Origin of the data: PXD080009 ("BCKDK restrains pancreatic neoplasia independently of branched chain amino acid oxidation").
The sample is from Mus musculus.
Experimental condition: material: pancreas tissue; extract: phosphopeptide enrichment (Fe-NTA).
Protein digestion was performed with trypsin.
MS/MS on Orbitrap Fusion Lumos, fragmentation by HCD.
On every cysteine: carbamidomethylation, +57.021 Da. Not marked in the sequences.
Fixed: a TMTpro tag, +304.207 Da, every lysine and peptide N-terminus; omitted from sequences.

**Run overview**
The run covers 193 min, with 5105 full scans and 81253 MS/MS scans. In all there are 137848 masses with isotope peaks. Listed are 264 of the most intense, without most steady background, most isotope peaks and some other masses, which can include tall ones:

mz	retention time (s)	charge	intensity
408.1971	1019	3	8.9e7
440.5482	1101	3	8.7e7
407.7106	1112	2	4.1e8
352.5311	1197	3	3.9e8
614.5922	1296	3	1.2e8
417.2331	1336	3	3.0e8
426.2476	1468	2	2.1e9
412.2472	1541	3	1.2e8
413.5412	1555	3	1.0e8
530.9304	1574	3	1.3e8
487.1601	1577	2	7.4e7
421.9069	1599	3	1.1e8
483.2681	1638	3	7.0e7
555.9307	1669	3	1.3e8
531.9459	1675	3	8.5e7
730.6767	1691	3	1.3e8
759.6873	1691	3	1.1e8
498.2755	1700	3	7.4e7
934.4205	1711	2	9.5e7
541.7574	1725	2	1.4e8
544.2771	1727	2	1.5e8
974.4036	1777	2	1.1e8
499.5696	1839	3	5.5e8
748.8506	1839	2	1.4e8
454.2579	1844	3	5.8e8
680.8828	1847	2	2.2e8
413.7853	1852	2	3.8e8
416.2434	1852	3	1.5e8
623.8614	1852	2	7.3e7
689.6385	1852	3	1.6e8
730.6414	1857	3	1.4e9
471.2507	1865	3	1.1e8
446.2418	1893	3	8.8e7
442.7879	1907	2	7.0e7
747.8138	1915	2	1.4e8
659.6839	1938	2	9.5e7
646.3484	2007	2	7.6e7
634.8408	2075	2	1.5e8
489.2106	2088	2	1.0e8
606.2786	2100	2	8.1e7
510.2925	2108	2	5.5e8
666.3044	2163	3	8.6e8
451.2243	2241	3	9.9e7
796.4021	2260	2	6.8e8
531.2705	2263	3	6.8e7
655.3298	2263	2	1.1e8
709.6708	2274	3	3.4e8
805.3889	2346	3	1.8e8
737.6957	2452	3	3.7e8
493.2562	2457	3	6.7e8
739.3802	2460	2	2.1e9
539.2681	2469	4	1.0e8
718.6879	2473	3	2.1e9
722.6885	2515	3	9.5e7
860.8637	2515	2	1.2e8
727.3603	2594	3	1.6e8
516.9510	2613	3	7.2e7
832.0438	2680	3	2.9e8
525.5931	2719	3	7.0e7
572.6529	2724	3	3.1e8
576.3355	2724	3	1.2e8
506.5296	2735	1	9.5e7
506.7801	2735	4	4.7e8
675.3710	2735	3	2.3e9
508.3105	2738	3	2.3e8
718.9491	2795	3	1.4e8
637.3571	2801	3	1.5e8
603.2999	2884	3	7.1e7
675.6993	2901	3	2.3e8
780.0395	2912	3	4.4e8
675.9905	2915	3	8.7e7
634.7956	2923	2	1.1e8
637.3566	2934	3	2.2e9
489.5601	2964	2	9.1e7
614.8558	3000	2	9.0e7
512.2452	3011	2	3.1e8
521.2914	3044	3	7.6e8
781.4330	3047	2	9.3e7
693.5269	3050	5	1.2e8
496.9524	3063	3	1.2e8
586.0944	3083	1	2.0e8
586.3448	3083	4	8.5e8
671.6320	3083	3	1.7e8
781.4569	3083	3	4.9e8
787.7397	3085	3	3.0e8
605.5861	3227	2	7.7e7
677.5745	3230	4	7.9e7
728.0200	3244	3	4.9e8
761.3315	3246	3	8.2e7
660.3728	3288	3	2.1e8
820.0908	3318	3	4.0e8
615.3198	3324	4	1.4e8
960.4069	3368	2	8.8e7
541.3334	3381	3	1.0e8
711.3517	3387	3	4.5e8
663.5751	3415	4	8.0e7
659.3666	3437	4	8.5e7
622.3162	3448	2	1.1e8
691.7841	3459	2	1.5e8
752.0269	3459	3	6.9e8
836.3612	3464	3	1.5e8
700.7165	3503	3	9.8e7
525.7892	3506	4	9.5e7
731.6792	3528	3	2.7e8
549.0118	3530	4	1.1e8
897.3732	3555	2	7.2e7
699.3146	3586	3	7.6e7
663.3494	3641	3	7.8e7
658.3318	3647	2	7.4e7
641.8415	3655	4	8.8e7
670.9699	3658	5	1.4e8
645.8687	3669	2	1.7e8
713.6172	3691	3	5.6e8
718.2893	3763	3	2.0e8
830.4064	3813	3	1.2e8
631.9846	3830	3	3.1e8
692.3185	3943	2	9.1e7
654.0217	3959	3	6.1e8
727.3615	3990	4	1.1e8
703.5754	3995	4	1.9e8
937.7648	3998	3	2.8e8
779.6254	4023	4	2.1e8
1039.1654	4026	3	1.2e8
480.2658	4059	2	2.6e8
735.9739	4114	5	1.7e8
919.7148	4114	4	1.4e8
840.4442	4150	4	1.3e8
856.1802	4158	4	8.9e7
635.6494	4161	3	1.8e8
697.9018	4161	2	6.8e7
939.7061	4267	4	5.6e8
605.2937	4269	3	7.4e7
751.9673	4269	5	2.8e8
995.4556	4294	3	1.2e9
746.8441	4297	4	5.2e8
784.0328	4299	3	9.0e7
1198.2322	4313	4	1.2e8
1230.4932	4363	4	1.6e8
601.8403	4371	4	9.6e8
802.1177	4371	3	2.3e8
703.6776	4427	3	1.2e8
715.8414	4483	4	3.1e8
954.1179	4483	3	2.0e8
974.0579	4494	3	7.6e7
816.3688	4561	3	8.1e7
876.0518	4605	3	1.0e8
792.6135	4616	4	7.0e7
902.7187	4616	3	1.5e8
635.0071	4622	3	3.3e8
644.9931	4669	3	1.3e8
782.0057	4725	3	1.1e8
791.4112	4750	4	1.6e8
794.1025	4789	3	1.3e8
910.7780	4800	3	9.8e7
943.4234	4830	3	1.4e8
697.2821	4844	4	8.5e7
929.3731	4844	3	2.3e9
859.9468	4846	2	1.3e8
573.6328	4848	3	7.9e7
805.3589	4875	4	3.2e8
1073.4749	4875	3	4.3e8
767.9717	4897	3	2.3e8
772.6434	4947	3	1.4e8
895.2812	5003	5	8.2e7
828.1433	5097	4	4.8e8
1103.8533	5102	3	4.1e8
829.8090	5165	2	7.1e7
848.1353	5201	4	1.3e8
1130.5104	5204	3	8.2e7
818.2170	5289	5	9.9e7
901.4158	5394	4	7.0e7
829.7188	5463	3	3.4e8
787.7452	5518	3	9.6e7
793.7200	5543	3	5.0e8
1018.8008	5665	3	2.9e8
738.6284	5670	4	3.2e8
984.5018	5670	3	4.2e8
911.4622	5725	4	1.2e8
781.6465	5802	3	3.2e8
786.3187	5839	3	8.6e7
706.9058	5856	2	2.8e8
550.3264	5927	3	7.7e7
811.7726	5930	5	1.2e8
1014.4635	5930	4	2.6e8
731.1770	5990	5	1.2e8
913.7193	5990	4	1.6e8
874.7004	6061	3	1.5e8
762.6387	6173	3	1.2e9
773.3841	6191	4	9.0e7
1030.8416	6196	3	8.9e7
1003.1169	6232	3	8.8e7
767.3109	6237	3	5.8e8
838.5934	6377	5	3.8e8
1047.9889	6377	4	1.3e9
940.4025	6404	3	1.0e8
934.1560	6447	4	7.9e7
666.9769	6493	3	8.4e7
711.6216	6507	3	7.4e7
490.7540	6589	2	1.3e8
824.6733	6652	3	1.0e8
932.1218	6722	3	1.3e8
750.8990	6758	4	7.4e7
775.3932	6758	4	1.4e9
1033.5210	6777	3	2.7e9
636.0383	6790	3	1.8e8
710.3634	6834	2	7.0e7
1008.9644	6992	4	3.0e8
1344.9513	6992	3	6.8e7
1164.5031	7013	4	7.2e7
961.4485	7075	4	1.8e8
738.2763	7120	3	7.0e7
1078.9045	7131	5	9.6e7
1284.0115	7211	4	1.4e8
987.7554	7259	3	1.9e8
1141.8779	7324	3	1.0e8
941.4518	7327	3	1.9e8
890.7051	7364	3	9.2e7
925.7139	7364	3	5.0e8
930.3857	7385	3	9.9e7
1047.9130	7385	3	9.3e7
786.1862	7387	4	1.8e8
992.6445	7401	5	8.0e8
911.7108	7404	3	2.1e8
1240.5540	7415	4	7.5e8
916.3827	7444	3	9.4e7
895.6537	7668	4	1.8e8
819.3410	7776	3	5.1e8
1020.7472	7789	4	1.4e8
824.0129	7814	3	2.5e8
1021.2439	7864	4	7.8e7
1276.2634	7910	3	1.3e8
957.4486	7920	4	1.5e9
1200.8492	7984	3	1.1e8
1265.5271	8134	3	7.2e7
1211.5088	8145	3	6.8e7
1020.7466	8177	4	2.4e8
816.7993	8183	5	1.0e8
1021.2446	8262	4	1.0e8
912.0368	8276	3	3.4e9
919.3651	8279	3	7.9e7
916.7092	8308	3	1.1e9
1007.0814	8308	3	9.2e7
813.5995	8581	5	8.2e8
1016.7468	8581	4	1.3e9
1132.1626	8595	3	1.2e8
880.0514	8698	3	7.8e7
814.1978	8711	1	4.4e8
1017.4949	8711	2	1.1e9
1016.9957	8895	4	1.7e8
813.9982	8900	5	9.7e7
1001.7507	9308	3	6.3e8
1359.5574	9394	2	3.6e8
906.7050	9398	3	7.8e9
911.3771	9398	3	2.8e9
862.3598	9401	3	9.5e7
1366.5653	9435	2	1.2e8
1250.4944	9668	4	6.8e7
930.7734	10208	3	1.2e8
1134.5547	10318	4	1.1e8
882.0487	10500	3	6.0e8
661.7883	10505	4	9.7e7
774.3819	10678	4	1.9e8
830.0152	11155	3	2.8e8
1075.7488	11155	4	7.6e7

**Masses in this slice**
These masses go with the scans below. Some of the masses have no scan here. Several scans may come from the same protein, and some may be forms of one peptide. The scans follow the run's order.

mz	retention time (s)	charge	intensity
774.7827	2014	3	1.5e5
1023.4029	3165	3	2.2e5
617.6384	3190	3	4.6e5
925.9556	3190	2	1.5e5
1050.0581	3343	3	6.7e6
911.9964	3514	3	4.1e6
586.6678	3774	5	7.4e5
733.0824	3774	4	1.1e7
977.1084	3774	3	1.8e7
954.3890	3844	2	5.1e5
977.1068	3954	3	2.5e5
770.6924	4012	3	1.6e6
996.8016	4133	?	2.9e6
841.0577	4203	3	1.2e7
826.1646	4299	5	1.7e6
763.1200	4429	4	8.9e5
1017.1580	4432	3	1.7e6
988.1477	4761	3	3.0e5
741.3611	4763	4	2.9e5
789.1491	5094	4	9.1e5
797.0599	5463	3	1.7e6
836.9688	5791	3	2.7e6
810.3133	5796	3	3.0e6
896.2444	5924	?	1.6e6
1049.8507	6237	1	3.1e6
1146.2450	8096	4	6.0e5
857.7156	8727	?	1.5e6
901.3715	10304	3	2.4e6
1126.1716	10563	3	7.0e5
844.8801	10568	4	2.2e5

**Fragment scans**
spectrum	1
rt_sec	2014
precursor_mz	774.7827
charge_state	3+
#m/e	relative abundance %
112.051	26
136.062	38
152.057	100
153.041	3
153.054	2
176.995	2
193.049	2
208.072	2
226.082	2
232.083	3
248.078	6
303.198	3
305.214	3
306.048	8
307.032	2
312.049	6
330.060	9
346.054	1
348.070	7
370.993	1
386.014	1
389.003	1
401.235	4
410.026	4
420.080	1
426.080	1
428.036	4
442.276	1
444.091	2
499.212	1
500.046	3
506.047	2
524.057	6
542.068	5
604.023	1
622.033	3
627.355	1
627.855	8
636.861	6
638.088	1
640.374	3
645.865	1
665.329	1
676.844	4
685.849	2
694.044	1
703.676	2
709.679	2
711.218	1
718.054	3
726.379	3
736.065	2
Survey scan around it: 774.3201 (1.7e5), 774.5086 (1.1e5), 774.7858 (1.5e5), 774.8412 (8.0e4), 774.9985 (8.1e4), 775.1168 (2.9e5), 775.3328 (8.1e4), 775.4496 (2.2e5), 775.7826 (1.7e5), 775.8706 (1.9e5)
Sequence: unknown

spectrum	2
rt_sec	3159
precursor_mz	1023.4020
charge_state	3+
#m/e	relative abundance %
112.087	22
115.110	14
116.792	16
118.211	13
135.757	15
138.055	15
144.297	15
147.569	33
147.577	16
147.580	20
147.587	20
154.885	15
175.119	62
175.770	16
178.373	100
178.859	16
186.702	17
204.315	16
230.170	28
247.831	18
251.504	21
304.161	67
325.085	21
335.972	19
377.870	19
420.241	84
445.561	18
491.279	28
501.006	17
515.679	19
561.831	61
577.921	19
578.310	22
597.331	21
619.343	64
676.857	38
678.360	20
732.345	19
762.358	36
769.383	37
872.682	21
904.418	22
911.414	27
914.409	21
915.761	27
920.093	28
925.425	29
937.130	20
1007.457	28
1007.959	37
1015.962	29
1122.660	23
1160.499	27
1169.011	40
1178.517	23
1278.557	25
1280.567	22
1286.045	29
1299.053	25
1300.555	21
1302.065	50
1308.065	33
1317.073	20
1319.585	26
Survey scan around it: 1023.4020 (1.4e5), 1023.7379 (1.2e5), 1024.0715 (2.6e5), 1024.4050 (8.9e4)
Sequence: DASS[Phospho]DS[Phospho]EYDS[Phospho]DDDRTKEER
Certainty: 0.35
Lower-ranked matches: DASS[Phospho]DSEY[Phospho]DS[Phospho]DDDRTKEER (0.30); DASS[Phospho]DS[Phospho]EY[Phospho]DSDDDRTKEER (0.20); DASSDS[Phospho]EY[Phospho]DS[Phospho]DDDRTKEER (0.05)
The fragments leave the site open.
Fragment ions for the first candidate:
y1: 175.119
y2: 304.161
y6: 1122.660
y6^2: 561.831
y7^2: 619.343
y8^2: 676.857
b1: 420.241
b2: 491.279
b3: 578.310
b5-98: 762.358
imm. R-17: 112.087

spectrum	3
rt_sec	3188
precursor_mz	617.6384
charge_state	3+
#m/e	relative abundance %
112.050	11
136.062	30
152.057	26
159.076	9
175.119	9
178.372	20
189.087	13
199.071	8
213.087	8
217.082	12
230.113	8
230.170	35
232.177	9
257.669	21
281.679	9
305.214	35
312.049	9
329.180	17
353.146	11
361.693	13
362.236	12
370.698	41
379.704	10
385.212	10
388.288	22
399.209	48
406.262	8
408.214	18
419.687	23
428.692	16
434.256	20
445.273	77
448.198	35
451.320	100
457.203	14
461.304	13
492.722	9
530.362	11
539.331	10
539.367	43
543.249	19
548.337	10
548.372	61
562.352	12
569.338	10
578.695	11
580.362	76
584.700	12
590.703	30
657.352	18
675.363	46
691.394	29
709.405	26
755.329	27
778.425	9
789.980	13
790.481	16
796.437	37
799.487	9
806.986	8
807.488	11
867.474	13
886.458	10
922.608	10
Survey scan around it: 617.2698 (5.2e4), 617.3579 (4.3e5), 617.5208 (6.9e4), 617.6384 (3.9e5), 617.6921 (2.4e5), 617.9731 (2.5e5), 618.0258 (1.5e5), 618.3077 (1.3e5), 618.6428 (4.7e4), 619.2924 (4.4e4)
Sequence: GT[Phospho]PDTGAASEEK
Certainty: 0.99
Fragment ions:
y1: 451.320
y2: 580.362
y3: 709.405
y4: 796.437
y5: 867.474
b1: 362.236
b2: 543.249
b4: 755.329
y2-18: 562.352
y2-18^2: 281.679
y3-18: 691.394
y4-18: 778.425
b2-98: 445.273
b4-98: 657.352
b7-98: 886.458
int TGA: 230.113
intact tag: 305.214

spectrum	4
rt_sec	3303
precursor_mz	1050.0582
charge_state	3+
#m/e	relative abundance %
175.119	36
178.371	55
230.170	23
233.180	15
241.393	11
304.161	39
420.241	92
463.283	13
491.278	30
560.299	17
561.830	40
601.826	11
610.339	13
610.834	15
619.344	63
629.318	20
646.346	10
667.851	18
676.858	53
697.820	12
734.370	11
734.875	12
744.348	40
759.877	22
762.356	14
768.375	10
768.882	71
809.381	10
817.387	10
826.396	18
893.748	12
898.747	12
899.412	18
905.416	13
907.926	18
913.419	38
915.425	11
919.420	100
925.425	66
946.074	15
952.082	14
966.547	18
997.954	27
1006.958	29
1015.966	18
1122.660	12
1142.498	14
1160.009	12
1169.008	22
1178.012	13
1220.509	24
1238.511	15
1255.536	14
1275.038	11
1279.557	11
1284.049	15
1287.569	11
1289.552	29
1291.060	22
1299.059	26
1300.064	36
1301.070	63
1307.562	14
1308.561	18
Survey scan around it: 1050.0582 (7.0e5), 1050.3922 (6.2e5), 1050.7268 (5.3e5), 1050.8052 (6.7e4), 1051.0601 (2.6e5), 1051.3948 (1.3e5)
Sequence: DAS[Phospho]S[Phospho]DS[Phospho]EYDS[Phospho]DDDRTKEER
Certainty: 0.80
Lower-ranked matches: DAS[Phospho]SDS[Phospho]EY[Phospho]DS[Phospho]DDDRTKEER (0.15)
The fragments leave the site open.
Fragment ions for the first candidate:
y1: 175.119
y2: 304.161
y5: 966.547
y6: 1122.660
y6^2: 561.830
y7^2: 619.344
y8^2: 676.858
y9^2: 734.370
b1: 420.241
b2: 491.278
y7-18^2: 610.339
y7-17^2: 610.834
y8-18^2: 667.851
y10-98^2: 768.882
y11-98^2: 826.396
y12-98^2: 907.926
b3-98: 560.299
a2: 463.283
y9^2 iso1: 734.875

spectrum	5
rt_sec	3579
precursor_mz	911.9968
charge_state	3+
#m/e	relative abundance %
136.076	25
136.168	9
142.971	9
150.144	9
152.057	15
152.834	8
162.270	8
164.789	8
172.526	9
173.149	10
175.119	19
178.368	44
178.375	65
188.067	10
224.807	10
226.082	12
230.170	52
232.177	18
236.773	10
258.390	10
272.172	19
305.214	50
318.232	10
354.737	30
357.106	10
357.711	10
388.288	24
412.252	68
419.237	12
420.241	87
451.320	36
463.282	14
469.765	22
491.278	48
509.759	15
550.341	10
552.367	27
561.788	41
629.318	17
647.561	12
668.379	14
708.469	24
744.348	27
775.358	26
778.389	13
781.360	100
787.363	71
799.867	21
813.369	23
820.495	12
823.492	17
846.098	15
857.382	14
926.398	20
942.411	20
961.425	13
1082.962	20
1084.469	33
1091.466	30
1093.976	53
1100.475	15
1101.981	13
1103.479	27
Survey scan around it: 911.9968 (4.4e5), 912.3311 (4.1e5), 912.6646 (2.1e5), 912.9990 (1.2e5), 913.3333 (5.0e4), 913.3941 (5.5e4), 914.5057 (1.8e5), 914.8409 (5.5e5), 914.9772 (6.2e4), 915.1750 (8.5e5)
Sequence: DAS[Phospho]S[Phospho]DS[Phospho]EYDS[Phospho]DDDRTK
Certainty: 0.45
Lower-ranked matches: DASS[Phospho]DS[Phospho]EY[Phospho]DS[Phospho]DDDRTK (0.15); DAS[Phospho]S[Phospho]DSEY[Phospho]DS[Phospho]DDDRTK (0.10); DAS[Phospho]SDS[Phospho]EY[Phospho]DS[Phospho]DDDRTK (0.10)
The fragments leave the site open.
Fragment ions for the first candidate:
y1: 451.320
y2: 552.367
y3: 708.469
y3^2: 354.737
y4: 823.492
y4^2: 412.252
y5^2: 469.765
b1: 420.241
b2: 491.278
y7-98^2: 561.788
a2: 463.282
imm. Y: 136.076
intact tag: 305.214

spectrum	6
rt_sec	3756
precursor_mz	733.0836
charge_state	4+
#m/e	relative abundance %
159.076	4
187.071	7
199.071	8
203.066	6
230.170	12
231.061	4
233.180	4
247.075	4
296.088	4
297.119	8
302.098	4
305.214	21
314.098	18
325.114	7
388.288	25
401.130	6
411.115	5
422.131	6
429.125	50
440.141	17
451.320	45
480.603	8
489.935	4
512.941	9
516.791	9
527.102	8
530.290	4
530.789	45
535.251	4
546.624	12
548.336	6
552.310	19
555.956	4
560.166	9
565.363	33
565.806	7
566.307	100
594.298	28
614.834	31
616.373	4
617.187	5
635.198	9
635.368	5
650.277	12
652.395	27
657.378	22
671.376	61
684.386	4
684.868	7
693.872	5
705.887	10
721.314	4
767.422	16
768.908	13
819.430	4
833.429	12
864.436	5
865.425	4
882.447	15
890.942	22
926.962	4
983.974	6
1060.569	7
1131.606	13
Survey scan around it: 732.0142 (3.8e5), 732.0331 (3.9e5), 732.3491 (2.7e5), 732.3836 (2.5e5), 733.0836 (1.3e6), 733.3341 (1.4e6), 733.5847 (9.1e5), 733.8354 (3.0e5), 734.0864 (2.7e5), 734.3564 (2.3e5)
Sequence: TARPNSEAPLS[Phospho]GS[Phospho]EDADDSNK
Certainty: 0.99
Fragment ions:
y1: 451.320
y2: 565.363
y3: 652.395
y4: 767.422
y5: 882.447
b7: 1060.569
b7^2: 530.789
b8: 1131.606
b8^2: 566.307
b9^2: 614.834
b10^2: 671.376
y2-17: 548.336
y3-17: 635.368
y5-18: 864.436
y5-17: 865.425
b3-17: 616.373
b11-98^2: 705.887
int DA-28: 159.076
int DA: 187.071
int DS: 203.066
int DD: 231.061
int DAD: 302.098
intact tag: 305.214

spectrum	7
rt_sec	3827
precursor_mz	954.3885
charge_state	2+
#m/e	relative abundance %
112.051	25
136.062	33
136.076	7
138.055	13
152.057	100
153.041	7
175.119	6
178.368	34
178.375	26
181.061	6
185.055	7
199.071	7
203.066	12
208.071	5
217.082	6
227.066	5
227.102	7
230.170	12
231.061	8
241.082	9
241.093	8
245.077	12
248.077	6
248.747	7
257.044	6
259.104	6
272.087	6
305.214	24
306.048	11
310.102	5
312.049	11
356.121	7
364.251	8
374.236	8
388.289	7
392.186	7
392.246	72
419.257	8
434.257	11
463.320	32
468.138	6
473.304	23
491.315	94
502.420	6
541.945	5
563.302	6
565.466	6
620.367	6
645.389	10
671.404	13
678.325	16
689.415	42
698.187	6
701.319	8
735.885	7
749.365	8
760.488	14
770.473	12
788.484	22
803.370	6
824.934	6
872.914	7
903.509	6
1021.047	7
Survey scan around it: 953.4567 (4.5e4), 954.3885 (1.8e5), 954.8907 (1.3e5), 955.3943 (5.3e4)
Sequence: SVPTVDSGNEDDDS[Phospho]S
Certainty: 0.30
Lower-ranked matches: SVPTVDS[Phospho]GNEDDDSS (0.25); SVPTVDSGNEDDDSS[Phospho] (0.15)
The fragments leave the site open.
Fragment ions for the first candidate:
b1: 392.246
b2: 491.315
b4: 689.415
b5: 788.484
b6: 903.509
b2-18: 473.304
b4-18: 671.404
b5-18: 770.473
a1: 364.251
a2: 463.320
a5: 760.488
int SGN-18: 241.093
int SGN: 259.104
intact tag: 305.214

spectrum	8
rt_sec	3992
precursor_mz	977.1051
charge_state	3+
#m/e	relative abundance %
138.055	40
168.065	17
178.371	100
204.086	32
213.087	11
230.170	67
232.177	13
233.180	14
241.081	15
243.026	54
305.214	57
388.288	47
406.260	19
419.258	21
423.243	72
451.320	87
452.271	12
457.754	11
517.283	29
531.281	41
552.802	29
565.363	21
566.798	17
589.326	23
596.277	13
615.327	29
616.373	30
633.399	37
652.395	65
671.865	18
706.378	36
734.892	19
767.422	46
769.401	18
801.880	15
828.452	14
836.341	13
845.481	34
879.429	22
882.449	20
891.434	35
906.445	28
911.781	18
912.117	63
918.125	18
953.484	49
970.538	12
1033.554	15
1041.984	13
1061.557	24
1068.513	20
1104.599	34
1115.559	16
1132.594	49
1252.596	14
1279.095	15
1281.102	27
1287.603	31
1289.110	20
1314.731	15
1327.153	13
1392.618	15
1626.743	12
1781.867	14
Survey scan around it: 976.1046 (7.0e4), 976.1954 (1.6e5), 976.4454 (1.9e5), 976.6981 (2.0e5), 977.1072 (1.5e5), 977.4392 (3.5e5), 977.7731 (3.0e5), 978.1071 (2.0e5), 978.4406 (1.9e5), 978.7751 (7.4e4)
Same neutral mass as scan 6, in a different charge state, but 4 min later. Recurring here: that scan's y1, y2, y3, y4 and y5.
Sequence: TARPNSEAPLS[Phospho]GS[Phospho]EDADDSNK
Certainty: 0.55
Lower-ranked matches: TARPNS[Phospho]EAPLS[Phospho]GSEDADDSNK (0.20); TARPNS[Phospho]EAPLSGS[Phospho]EDADDSNK (0.10)
The fragments leave the site open.
Fragment ions for the first candidate:
y1: 451.320
y2: 565.363
y3: 652.395
y4: 767.422
y5: 882.449
y6: 953.484
y7: 1068.513
b1: 406.260
b3: 633.399
b3-17: 616.373
b6-17^2: 457.754
intact tag: 305.214

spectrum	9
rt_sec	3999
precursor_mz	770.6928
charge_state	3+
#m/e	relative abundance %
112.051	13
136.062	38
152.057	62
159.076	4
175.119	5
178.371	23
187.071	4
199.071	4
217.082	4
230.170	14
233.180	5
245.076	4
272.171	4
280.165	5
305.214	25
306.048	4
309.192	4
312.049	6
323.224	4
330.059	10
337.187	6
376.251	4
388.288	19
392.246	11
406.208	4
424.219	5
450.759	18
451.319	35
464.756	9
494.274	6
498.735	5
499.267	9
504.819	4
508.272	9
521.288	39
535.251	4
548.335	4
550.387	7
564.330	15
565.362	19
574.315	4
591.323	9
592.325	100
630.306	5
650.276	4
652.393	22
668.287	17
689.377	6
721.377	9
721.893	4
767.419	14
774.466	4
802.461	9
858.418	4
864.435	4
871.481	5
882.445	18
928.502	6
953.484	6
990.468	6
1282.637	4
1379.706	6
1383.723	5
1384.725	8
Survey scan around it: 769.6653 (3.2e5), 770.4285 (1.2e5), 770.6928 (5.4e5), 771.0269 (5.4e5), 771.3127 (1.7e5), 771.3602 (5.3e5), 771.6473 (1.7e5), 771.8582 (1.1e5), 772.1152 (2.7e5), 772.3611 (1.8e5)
Relative to scan 6, the neutral mass is about 619.25 Da lighter. The peaks in common include scan 6's y1, y2, y3, y4 and y5.
Sequence: SEAPLS[Phospho]GSEDADDSNK
Certainty: 0.95
Fragment ions:
y1: 451.319
y2: 565.362
y3: 652.393
y4: 767.419
y5: 882.445
y6: 953.484
b1: 392.246
b2: 521.288
b3: 592.325
b4: 689.377
b5: 802.461
y2-17: 548.335
y5-18: 864.435
b3-18: 574.315
b6-98: 871.481
b7-98: 928.502
a3: 564.330
a5: 774.466
int DA-28: 159.076
int DA: 187.071
int SE-18: 199.071
int SE: 217.082
int ED: 245.076
intact tag: 305.214

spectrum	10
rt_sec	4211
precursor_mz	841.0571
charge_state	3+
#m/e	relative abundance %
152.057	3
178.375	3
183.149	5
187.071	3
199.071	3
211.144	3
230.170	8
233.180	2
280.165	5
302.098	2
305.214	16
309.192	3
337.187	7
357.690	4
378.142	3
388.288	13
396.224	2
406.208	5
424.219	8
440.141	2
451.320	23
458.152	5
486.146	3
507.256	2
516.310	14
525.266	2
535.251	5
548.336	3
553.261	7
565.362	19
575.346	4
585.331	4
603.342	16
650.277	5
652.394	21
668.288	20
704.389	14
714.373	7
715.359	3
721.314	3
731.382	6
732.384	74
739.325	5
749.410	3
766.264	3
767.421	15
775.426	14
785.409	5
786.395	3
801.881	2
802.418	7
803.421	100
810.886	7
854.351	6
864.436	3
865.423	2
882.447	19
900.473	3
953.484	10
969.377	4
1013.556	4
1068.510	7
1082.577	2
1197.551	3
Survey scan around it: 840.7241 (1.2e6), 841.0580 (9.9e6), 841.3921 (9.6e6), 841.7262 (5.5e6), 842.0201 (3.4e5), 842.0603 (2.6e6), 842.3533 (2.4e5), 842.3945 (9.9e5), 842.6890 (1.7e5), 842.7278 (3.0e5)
Against scan 9, the neutral mass is about 211.09 Da heavier. The peaks in common include scan 9's y1, y2, y3, y4, y5 and y6. Shifted by that mass: scan 9's b1 to 603.342 (b3 here), b2 to 732.384 (b4 here), b3 to 803.421 (b5 here), b4 to 900.473 (b6 here), b5 to 1013.556 (b7 here).
Sequence: PNSEAPLS[Phospho]GSEDADDSNK
Certainty: 0.70
Lower-ranked matches: PNSEAPLSGS[Phospho]EDADDSNK (0.30)
The fragments leave the site open.
Fragment ions for the first candidate:
y1: 451.320
y2: 565.362
y3: 652.394
y4: 767.421
y5: 882.447
y6: 953.484
y7: 1068.510
y8: 1197.551
b2: 516.310
b3: 603.342
b4: 732.384
b5: 803.421
b6: 900.473
b7: 1013.556
y2-17: 548.336
y4-18: 749.410
y5-18: 864.436
y5-17: 865.423
y13-98^2: 810.886
b3-18: 585.331
b4-18: 714.373
b4-17: 715.359
b5-18: 785.409
b5-17: 786.395
b8-98: 1082.577
a3: 575.346
a4: 704.389
a5: 775.426
int PL-28: 183.149
int DA: 187.071
int PL: 211.144
int DAD: 302.098
int PLS[Phospho]: 378.142
intact tag: 305.214

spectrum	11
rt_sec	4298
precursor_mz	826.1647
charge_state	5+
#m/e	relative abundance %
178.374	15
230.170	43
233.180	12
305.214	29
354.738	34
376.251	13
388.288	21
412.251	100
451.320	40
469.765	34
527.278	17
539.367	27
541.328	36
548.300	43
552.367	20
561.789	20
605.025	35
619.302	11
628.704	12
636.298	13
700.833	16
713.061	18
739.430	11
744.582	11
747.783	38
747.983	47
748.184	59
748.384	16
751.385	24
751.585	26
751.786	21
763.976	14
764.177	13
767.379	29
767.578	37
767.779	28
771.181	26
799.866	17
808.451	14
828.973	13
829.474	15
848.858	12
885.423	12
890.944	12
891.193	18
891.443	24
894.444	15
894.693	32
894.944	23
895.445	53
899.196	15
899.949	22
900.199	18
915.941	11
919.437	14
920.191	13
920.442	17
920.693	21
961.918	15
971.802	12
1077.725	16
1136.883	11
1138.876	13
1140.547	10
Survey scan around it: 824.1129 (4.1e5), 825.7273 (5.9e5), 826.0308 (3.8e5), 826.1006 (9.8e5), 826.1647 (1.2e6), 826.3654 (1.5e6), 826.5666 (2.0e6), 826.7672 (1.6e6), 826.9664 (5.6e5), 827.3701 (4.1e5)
Sequence: AGDTKPS[Phospho]KDAS[Phospho]SDS[Phospho]EYDS[Phospho]DDDRTK
Certainty: 0.30
Lower-ranked matches: AGDTKPS[Phospho]KDASS[Phospho]DS[Phospho]EYDS[Phospho]DDDRTK (0.25); AGDTKPSKDAS[Phospho]S[Phospho]DS[Phospho]EYDS[Phospho]DDDRTK (0.25); AGDTKPS[Phospho]KDAS[Phospho]S[Phospho]DSEYDS[Phospho]DDDRTK (0.05)
The fragments leave the site open.
Fragment ions for the first candidate:
y1: 451.320
y2: 552.367
y3^2: 354.738
y4^2: 412.251
y5^2: 469.765
y6^2: 527.278
b1: 376.251
b3: 548.300
b5^2: 541.328
y7-98^2: 561.789
y8-98^2: 619.302
y9-98^2: 700.833
y11-98^2: 848.858
intact tag: 305.214

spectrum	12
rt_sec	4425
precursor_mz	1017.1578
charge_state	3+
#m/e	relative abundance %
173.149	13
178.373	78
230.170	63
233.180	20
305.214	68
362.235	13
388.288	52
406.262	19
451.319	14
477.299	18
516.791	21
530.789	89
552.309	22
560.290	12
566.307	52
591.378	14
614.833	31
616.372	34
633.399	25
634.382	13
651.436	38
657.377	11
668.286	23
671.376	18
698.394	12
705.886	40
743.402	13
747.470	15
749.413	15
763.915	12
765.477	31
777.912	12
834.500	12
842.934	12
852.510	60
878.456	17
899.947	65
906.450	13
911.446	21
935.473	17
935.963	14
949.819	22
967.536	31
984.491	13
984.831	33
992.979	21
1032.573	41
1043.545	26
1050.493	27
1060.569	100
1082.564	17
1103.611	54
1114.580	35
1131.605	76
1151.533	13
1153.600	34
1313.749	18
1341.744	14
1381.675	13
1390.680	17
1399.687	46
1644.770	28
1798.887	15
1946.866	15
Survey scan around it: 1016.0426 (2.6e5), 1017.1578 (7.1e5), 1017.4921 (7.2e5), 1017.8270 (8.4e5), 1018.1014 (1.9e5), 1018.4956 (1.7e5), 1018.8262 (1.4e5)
Relative to scan 6, this peptide measures about 120.15 Da heavier. The peaks in common include scan 6's b7, b7^2, b8, b8^2, b9^2 and b10^2.
Sequence: TARPNSEAPLSGS[Phospho]EDADDSNKLS
Certainty: 0.55
Lower-ranked matches: TARPNSEAPLS[Phospho]GSEDADDSNKLS (0.45)
The fragments leave the site open.
Fragment ions for the first candidate:
y3: 651.436
y4: 765.477
y5: 852.510
y6: 967.536
y7: 1082.564
y8: 1153.600
b1: 406.262
b2: 477.299
b3: 633.399
b7: 1060.569
b7^2: 530.789
b8: 1131.605
b8^2: 566.307
b9^2: 614.833
b10: 1341.744
b10^2: 671.376
b12^2: 743.402
y4-18: 747.470
y5-18: 834.500
b3-17: 616.372
b7-17: 1043.545
b8-17: 1114.580
b11-18^2: 705.886
b13-98^2: 777.912
b15-98: 1798.887
b15-98^2: 899.947
b16-98^2: 935.473
b17-98^2: 992.979
b18-98^2: 1050.493
a7: 1032.573
a8: 1103.611
a10: 1313.749
precursor-98^3: 984.491
int SNK: 634.382
int DSNK: 749.413
intact tag: 305.214
precursor-98^3 iso1: 984.831

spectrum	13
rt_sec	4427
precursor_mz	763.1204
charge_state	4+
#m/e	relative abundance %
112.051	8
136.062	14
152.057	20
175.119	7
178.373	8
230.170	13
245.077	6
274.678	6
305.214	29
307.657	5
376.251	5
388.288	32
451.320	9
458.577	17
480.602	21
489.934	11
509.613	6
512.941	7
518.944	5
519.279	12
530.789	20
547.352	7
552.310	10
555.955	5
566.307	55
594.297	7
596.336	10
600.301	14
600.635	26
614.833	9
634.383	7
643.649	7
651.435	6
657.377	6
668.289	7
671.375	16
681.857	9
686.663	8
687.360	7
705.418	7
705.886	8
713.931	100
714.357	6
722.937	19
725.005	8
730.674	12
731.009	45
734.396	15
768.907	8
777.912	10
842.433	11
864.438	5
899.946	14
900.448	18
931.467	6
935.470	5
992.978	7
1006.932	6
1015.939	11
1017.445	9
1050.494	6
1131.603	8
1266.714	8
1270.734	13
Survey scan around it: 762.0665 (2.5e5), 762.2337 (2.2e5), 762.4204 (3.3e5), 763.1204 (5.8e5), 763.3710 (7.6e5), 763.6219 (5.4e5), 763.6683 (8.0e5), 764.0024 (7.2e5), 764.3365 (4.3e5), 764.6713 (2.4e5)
Compared with scan 6, this peptide measures about 120.15 Da heavier. Shared peaks include that scan's b7^2, b8, b8^2, b9^2 and b10^2.
Sequence: TARPNSEAPLS[Phospho]GSEDADDSNKLS
Certainty: 0.98
Fragment ions:
y3: 651.435
b7^2: 530.789
b8: 1131.603
b8^2: 566.307
b9^2: 614.833
b10^2: 671.375
b11-98^2: 705.886
b12-98^2: 734.396
b13-98^2: 777.912
b14-98^2: 842.433
b15-98^2: 899.946
b16-98^2: 935.470
b17-98^2: 992.978
b18-98^2: 1050.494
int SNK: 634.383
intact tag: 305.214
b15-98^2 iso1: 900.448

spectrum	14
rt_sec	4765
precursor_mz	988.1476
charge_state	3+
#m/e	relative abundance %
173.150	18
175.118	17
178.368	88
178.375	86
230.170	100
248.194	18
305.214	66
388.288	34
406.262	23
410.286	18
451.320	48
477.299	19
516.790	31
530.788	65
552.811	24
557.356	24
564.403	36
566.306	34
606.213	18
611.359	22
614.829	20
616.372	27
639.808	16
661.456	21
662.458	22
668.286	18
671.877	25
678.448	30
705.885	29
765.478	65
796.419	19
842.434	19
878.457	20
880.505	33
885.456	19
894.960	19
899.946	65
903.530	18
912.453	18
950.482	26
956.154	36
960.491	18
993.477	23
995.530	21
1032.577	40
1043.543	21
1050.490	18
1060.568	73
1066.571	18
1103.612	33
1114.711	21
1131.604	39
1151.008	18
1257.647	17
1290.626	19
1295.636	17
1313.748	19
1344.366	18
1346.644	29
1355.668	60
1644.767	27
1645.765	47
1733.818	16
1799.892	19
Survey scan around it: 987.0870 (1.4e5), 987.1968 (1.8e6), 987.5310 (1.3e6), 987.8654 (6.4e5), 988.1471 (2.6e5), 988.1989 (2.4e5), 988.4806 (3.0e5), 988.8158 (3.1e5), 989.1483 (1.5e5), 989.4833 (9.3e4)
Against scan 6, this peptide measures about 33.12 Da heavier. The peaks in common include that scan's b7, b7^2, b8, b8^2 and b9^2.
Sequence: TARPNSEAPLS[Phospho]GSEDADDSNKL
Certainty: 0.90
Lower-ranked matches: TARPNSEAPLSGS[Phospho]EDADDSNKL (0.05)
The fragments leave the site open.
Fragment ions for the first candidate:
y2: 564.403
y3: 678.448
y4: 765.478
y5: 880.505
y6: 995.530
y7: 1066.571
b1: 406.262
b2: 477.299
b7: 1060.568
b7^2: 530.788
b8: 1131.604
b8^2: 566.306
b9^2: 614.829
b3-17: 616.372
b7-17: 1043.543
b11-98^2: 705.885
b14-98^2: 842.434
b15-98^2: 899.946
b18-98^2: 1050.490
a7: 1032.577
a8: 1103.612
intact tag: 305.214

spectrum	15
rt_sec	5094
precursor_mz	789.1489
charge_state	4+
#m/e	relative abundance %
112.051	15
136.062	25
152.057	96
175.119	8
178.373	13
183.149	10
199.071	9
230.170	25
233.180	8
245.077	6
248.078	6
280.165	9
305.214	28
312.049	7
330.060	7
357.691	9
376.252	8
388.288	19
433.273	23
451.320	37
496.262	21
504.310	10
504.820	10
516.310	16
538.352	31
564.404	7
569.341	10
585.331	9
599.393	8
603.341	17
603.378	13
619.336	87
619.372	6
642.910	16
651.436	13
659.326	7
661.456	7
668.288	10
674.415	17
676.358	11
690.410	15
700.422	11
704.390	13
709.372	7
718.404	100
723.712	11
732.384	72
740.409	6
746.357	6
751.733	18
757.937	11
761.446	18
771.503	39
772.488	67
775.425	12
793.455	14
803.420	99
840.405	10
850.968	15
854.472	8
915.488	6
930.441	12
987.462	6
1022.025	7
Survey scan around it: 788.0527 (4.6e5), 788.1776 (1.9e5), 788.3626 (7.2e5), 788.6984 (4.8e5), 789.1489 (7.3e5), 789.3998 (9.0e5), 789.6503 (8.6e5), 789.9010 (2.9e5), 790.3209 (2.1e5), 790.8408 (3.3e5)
Sequence: PNSEAPLS[Phospho]GSEDADDSNKLSK
Certainty: 0.60
Lower-ranked matches: PNSEAPLSGS[Phospho]EDADDSNKLSK (0.35)
The fragments leave the site open.
Fragment ions for the first candidate:
y1: 451.320
y2: 538.352
y3: 651.436
y5^2: 599.393
y6^2: 642.910
y7^2: 700.422
y8^2: 757.937
y9^2: 793.455
y10^2: 850.968
y11^2: 915.488
b2: 516.310
b3: 603.341
b4: 732.384
b5: 803.420
y14-98^2: 1022.025
b3-18: 585.331
a4: 704.390
a5: 775.425
intact tag: 305.214

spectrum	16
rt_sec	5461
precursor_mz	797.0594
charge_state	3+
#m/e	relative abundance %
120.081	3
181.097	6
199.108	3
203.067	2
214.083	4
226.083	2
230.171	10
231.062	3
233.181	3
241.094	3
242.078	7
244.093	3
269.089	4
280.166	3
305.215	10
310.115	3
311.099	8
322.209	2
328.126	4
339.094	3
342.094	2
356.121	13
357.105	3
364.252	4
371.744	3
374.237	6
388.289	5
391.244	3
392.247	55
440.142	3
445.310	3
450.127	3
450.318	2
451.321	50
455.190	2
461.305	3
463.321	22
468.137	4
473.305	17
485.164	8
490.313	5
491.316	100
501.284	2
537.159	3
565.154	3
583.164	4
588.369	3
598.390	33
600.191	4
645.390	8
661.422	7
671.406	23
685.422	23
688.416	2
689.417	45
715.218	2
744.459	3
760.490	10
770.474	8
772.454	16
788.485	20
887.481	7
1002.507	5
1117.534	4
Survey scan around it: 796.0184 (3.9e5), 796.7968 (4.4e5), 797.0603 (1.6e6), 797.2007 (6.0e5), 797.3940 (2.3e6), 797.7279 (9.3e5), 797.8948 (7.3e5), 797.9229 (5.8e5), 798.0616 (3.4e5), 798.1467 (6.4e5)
Sequence: unknown

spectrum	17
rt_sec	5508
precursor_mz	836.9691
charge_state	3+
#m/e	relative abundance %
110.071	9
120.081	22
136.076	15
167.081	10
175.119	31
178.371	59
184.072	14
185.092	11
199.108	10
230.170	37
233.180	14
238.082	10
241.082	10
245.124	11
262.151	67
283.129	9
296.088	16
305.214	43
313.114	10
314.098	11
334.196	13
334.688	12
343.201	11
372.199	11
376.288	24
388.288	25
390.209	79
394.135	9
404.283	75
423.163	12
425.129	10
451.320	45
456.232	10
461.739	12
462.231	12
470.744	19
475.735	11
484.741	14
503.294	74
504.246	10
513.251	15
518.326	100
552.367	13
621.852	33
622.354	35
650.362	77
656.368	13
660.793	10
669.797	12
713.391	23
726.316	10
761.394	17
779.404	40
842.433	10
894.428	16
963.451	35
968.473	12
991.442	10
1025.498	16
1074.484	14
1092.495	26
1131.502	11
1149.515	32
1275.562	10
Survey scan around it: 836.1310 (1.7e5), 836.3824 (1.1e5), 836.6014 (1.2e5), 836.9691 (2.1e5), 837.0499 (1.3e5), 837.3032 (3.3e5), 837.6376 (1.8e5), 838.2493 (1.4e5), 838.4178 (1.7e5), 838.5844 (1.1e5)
Sequence: VNS[Phospho]S[Phospho]GES[Phospho]GGES[Phospho]DEFLQSR
Certainty: 0.90
Fragment ions:
y1: 175.119
y2: 262.151
y3: 390.209
y4: 503.294
y5: 650.362
y6: 779.404
y7: 894.428
b1: 404.283
b2: 518.326
y2-17: 245.124
y3-18: 372.199
y6-18: 761.394
y8-98: 963.451
y9-98: 1092.495
y10-98: 1149.515
a1: 376.288
imm. F: 120.081
intact tag: 305.214

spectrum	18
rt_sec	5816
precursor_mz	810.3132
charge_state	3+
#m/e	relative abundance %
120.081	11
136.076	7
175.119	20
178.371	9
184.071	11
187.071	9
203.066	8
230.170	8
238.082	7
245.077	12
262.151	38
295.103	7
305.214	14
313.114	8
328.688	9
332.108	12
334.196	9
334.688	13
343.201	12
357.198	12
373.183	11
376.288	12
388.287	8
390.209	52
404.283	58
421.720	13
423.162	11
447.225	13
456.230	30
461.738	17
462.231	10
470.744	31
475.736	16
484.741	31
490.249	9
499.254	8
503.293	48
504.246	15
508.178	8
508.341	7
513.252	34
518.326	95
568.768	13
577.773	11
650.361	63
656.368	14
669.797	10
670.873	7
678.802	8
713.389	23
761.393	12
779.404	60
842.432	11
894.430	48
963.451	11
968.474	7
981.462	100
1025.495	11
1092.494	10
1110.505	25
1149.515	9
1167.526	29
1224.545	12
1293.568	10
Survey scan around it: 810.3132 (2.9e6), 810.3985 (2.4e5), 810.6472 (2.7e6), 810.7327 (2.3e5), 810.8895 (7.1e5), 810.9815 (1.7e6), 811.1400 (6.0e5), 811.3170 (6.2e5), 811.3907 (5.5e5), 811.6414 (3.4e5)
Relative to scan 17, this peptide measures about 79.97 Da lighter. Recurring here: that scan's b2, y1, y2, y3, y4, y5, y6 and y7.
Sequence: VNS[Phospho]S[Phospho]GES[Phospho]GGESDEFLQSR
Certainty: 0.95
Fragment ions:
y1: 175.119
y2: 262.151
y3: 390.209
y4: 503.293
y5: 650.361
y6: 779.404
y7: 894.430
y8: 981.462
y9: 1110.505
y10: 1167.526
y11: 1224.545
b1: 404.283
b2: 518.326
y3-17: 373.183
y6-18: 761.393
y8-18: 963.451
y9-18: 1092.494
y10-18: 1149.515
y12-98: 1293.568
a1: 376.288
int GE: 187.071
int SD: 203.066
int DE: 245.077
int ESD: 332.108
imm. F: 120.081
intact tag: 305.214

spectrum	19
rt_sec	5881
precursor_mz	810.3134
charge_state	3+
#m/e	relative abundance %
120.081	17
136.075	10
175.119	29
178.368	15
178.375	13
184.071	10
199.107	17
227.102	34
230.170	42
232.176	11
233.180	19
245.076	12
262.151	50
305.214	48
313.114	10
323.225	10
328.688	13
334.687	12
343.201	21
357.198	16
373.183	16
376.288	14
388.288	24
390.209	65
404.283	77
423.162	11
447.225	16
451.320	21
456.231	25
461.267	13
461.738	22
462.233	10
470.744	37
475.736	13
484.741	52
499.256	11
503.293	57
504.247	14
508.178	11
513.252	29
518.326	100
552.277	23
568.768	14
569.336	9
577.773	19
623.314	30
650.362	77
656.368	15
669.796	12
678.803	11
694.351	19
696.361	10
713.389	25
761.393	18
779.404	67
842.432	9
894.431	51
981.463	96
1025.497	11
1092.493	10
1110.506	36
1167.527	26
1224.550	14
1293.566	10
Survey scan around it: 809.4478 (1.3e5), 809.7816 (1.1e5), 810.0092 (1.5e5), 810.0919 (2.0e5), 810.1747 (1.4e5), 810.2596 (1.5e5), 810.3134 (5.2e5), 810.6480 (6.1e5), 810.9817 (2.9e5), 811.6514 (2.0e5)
Same precursor as scan 18. Shared peaks include that scan's y4, y5, y6, y7, y8, y9, y10 and y11.
Sequence: VNS[Phospho]S[Phospho]GES[Phospho]GGESDEFLQSR
Certainty: 0.95
Fragment ions:
y1: 175.119
y2: 262.151
y3: 390.209
y4: 503.293
y5: 650.362
y6: 779.404
y7: 894.431
y8: 981.463
y9: 1110.506
y10: 1167.527
y11: 1224.550
b1: 404.283
b2: 518.326
y3-17: 373.183
y6-18: 761.393
y9-18: 1092.493
y12-98: 1293.566
a1: 376.288
int DE: 245.076
imm. F: 120.081
intact tag: 305.214

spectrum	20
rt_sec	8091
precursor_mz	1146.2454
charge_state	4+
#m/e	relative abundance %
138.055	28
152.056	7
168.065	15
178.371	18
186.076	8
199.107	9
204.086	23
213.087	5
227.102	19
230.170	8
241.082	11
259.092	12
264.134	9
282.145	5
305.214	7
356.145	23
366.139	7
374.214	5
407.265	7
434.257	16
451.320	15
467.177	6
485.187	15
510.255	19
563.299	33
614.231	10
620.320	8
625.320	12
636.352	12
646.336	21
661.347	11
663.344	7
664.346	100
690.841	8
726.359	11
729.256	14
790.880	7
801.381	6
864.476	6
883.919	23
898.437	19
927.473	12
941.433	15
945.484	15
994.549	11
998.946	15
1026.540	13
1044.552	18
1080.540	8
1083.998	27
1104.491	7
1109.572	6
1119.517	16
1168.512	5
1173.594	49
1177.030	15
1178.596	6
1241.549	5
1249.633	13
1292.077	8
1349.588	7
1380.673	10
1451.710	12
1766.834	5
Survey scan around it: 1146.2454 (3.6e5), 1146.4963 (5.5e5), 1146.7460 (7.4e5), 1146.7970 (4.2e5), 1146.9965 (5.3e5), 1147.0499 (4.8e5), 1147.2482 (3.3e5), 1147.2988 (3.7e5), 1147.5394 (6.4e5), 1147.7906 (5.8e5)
Sequence: EETPPSVEPEEEEDTEDAGLDDWEAMAS[Phospho]DEEREK
Certainty: 0.99
Fragment ions:
y1: 451.320
y5: 994.549
y6: 1109.572
y17^2: 1168.512
b1: 434.257
b2: 563.299
b3: 664.346
b6: 945.484
b7: 1044.552
b8: 1173.594
y7-98: 1178.596
y8-98: 1249.633
y8-98^2: 625.320
y9-98: 1380.673
y9-98^2: 690.841
y10-98: 1451.710
y10-98^2: 726.359
y11-98^2: 790.880
y12-98: 1766.834
y12-98^2: 883.919
y13-98^2: 941.433
y14-98^2: 998.946
y16-98^2: 1083.998
y17-98^2: 1119.517
y18-98^2: 1177.030
y19-98^2: 1241.549
y20-98^2: 1292.077
y21-98^2: 1349.588
b3-18: 646.336
b6-18: 927.473
b7-18: 1026.540
a3: 636.352
int TP: 199.107
int EP: 227.102
int EE-18: 241.082
int EE: 259.092
int PPS-18: 264.134
int PPS: 282.145
int EPE: 356.145
int EPEE: 485.187
int PPSVE: 510.255
int PEEEE: 614.231
int PEEEED: 729.256
intact tag: 305.214

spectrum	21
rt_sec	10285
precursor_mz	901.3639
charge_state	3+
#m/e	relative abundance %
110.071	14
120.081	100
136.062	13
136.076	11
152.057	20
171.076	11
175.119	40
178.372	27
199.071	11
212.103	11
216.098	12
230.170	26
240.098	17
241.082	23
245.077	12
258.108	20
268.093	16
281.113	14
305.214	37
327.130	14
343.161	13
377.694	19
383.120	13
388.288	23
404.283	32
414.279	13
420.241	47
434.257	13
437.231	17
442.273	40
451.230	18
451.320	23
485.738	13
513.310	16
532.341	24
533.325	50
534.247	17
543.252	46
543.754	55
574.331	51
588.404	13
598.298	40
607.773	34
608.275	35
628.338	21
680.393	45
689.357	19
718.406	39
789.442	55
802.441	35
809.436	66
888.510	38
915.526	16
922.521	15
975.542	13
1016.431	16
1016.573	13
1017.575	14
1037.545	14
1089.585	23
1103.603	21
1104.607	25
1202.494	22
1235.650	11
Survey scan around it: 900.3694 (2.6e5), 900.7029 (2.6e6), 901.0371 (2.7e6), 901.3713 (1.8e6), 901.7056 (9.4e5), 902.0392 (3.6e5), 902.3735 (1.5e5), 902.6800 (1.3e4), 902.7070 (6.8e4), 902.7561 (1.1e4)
Sequence: DLFELDS[Phospho]S[Phospho]EGEDSTDFFER
Certainty: 0.98
Fragment ions:
y1: 175.119
y3: 451.230
y4: 598.298
y8: 1016.431
y10: 1202.494
b1: 420.241
b2: 533.325
b3: 680.393
b4: 809.436
b5: 922.521
b6: 1037.545
imm. F: 120.081
intact tag: 305.214

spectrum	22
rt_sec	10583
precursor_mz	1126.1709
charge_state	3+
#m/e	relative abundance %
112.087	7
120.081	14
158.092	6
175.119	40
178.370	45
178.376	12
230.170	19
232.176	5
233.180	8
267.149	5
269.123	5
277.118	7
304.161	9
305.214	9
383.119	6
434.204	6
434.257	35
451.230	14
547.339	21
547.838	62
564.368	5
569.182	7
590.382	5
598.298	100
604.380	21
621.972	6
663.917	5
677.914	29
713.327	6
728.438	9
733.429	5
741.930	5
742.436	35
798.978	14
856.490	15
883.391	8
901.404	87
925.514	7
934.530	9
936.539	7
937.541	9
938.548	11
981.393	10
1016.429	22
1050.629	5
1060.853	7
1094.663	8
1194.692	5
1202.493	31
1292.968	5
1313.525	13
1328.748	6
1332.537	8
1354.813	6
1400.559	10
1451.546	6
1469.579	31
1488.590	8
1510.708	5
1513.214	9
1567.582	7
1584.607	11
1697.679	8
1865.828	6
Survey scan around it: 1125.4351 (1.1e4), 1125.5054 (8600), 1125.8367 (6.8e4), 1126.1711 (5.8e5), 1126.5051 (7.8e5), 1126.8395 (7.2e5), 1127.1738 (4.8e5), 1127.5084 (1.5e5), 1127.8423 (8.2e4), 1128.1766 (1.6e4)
Compared with scan 21, the neutral mass is about 674.42 Da heavier. The peaks in common include that scan's y1, y3, y4, y8 and y10. Shifted by that mass: that scan's b1 to 1094.663 (b4 here), b3 to 1354.813 (b6 here).
Sequence: ELKDLFELDS[Phospho]S[Phospho]EGEDSTDFFER
Certainty: 0.99
Fragment ions:
y1: 175.119
y2: 304.161
y3: 451.230
y4: 598.298
y5: 713.327
y7: 901.404
y8: 1016.429
y10: 1202.493
b1: 434.257
b2: 547.339
b4: 1094.663
b4^2: 547.838
b5^2: 604.380
b6: 1354.813
b6^2: 677.914
b7^2: 742.436
b8^2: 798.978
b9^2: 856.490
y1-17: 158.092
y3-17: 434.204
y7-18: 883.391
y11-18: 1313.525
y12-98: 1400.559
b7-18^2: 733.429
int FE: 277.118
imm. R-17: 112.087
imm. F: 120.081
intact tag: 305.214

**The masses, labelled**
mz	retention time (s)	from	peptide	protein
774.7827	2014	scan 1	unassigned	-
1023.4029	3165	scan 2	DASS[Phospho]DS[Phospho]EYDS[Phospho]DDDRTKEER (site uncertain)	Eif5b
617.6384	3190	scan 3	GT[Phospho]PDTGAASEEK	Eif5b
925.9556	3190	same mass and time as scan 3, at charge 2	GT[Phospho]PDTGAASEEK	Eif5b
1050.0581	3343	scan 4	DAS[Phospho]S[Phospho]DS[Phospho]EYDS[Phospho]DDDRTKEER (site uncertain)	Eif5b
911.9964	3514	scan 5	DAS[Phospho]S[Phospho]DS[Phospho]EYDS[Phospho]DDDRTK (only a guess)	Eif5b, if the peptide is right
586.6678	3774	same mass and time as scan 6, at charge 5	TARPNSEAPLS[Phospho]GS[Phospho]EDADDSNK	Eif5b
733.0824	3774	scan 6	TARPNSEAPLS[Phospho]GS[Phospho]EDADDSNK	Eif5b
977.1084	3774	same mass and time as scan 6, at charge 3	TARPNSEAPLS[Phospho]GS[Phospho]EDADDSNK	Eif5b
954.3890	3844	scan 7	SVPTVDSGNEDDDS[Phospho]S (only a guess)	Eif5b, if the peptide is right
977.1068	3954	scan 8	TARPNSEAPLS[Phospho]GS[Phospho]EDADDSNK (site uncertain)	Eif5b
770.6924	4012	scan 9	SEAPLS[Phospho]GSEDADDSNK	Eif5b
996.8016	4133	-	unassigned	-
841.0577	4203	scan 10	PNSEAPLS[Phospho]GSEDADDSNK (site uncertain)	Eif5b
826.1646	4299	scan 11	AGDTKPS[Phospho]KDAS[Phospho]SDS[Phospho]EYDS[Phospho]DDDRTK (site uncertain)	Eif5b
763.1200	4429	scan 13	TARPNSEAPLS[Phospho]GSEDADDSNKLS	Eif5b
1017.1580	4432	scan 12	TARPNSEAPLSGS[Phospho]EDADDSNKLS (site uncertain)	Eif5b
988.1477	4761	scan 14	TARPNSEAPLS[Phospho]GSEDADDSNKL (site uncertain)	Eif5b
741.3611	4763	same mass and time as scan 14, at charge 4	TARPNSEAPLS[Phospho]GSEDADDSNKL (site uncertain)	Eif5b
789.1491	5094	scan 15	PNSEAPLS[Phospho]GSEDADDSNKLSK (site uncertain)	Eif5b
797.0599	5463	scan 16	unassigned	-
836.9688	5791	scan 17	VNS[Phospho]S[Phospho]GES[Phospho]GGES[Phospho]DEFLQSR	Eif5b
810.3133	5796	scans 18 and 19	VNS[Phospho]S[Phospho]GES[Phospho]GGESDEFLQSR	Eif5b
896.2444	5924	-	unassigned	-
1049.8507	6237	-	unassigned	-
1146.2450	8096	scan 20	EETPPSVEPEEEEDTEDAGLDDWEAMAS[Phospho]DEEREK	Eif5b
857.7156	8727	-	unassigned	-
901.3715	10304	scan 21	DLFELDS[Phospho]S[Phospho]EGEDSTDFFER	Noc2l
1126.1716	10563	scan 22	ELKDLFELDS[Phospho]S[Phospho]EGEDSTDFFER	Noc2l
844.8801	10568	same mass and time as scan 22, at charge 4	ELKDLFELDS[Phospho]S[Phospho]EGEDSTDFFER	Noc2l

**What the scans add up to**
- Scans 2, 3, 4, 6, 8, 9, 10, 11, 12, 13, 14, 15, 17, 18, 19 and 20: 11 peptides of Eukaryotic translation initiation factor 5B (Eif5b, Q05D44). These scans cover residues 127-150, 181-198, 286-297, 483-516 and 574-600 of its 1216 residues. Scans 5 and 7 may belong here too.
- Scans 21 and 22: 2 peptides of Nucleolar complex protein 2 homolog (Noc2l, Q9WV70). These scans cover residues 664-685 of its 747 residues.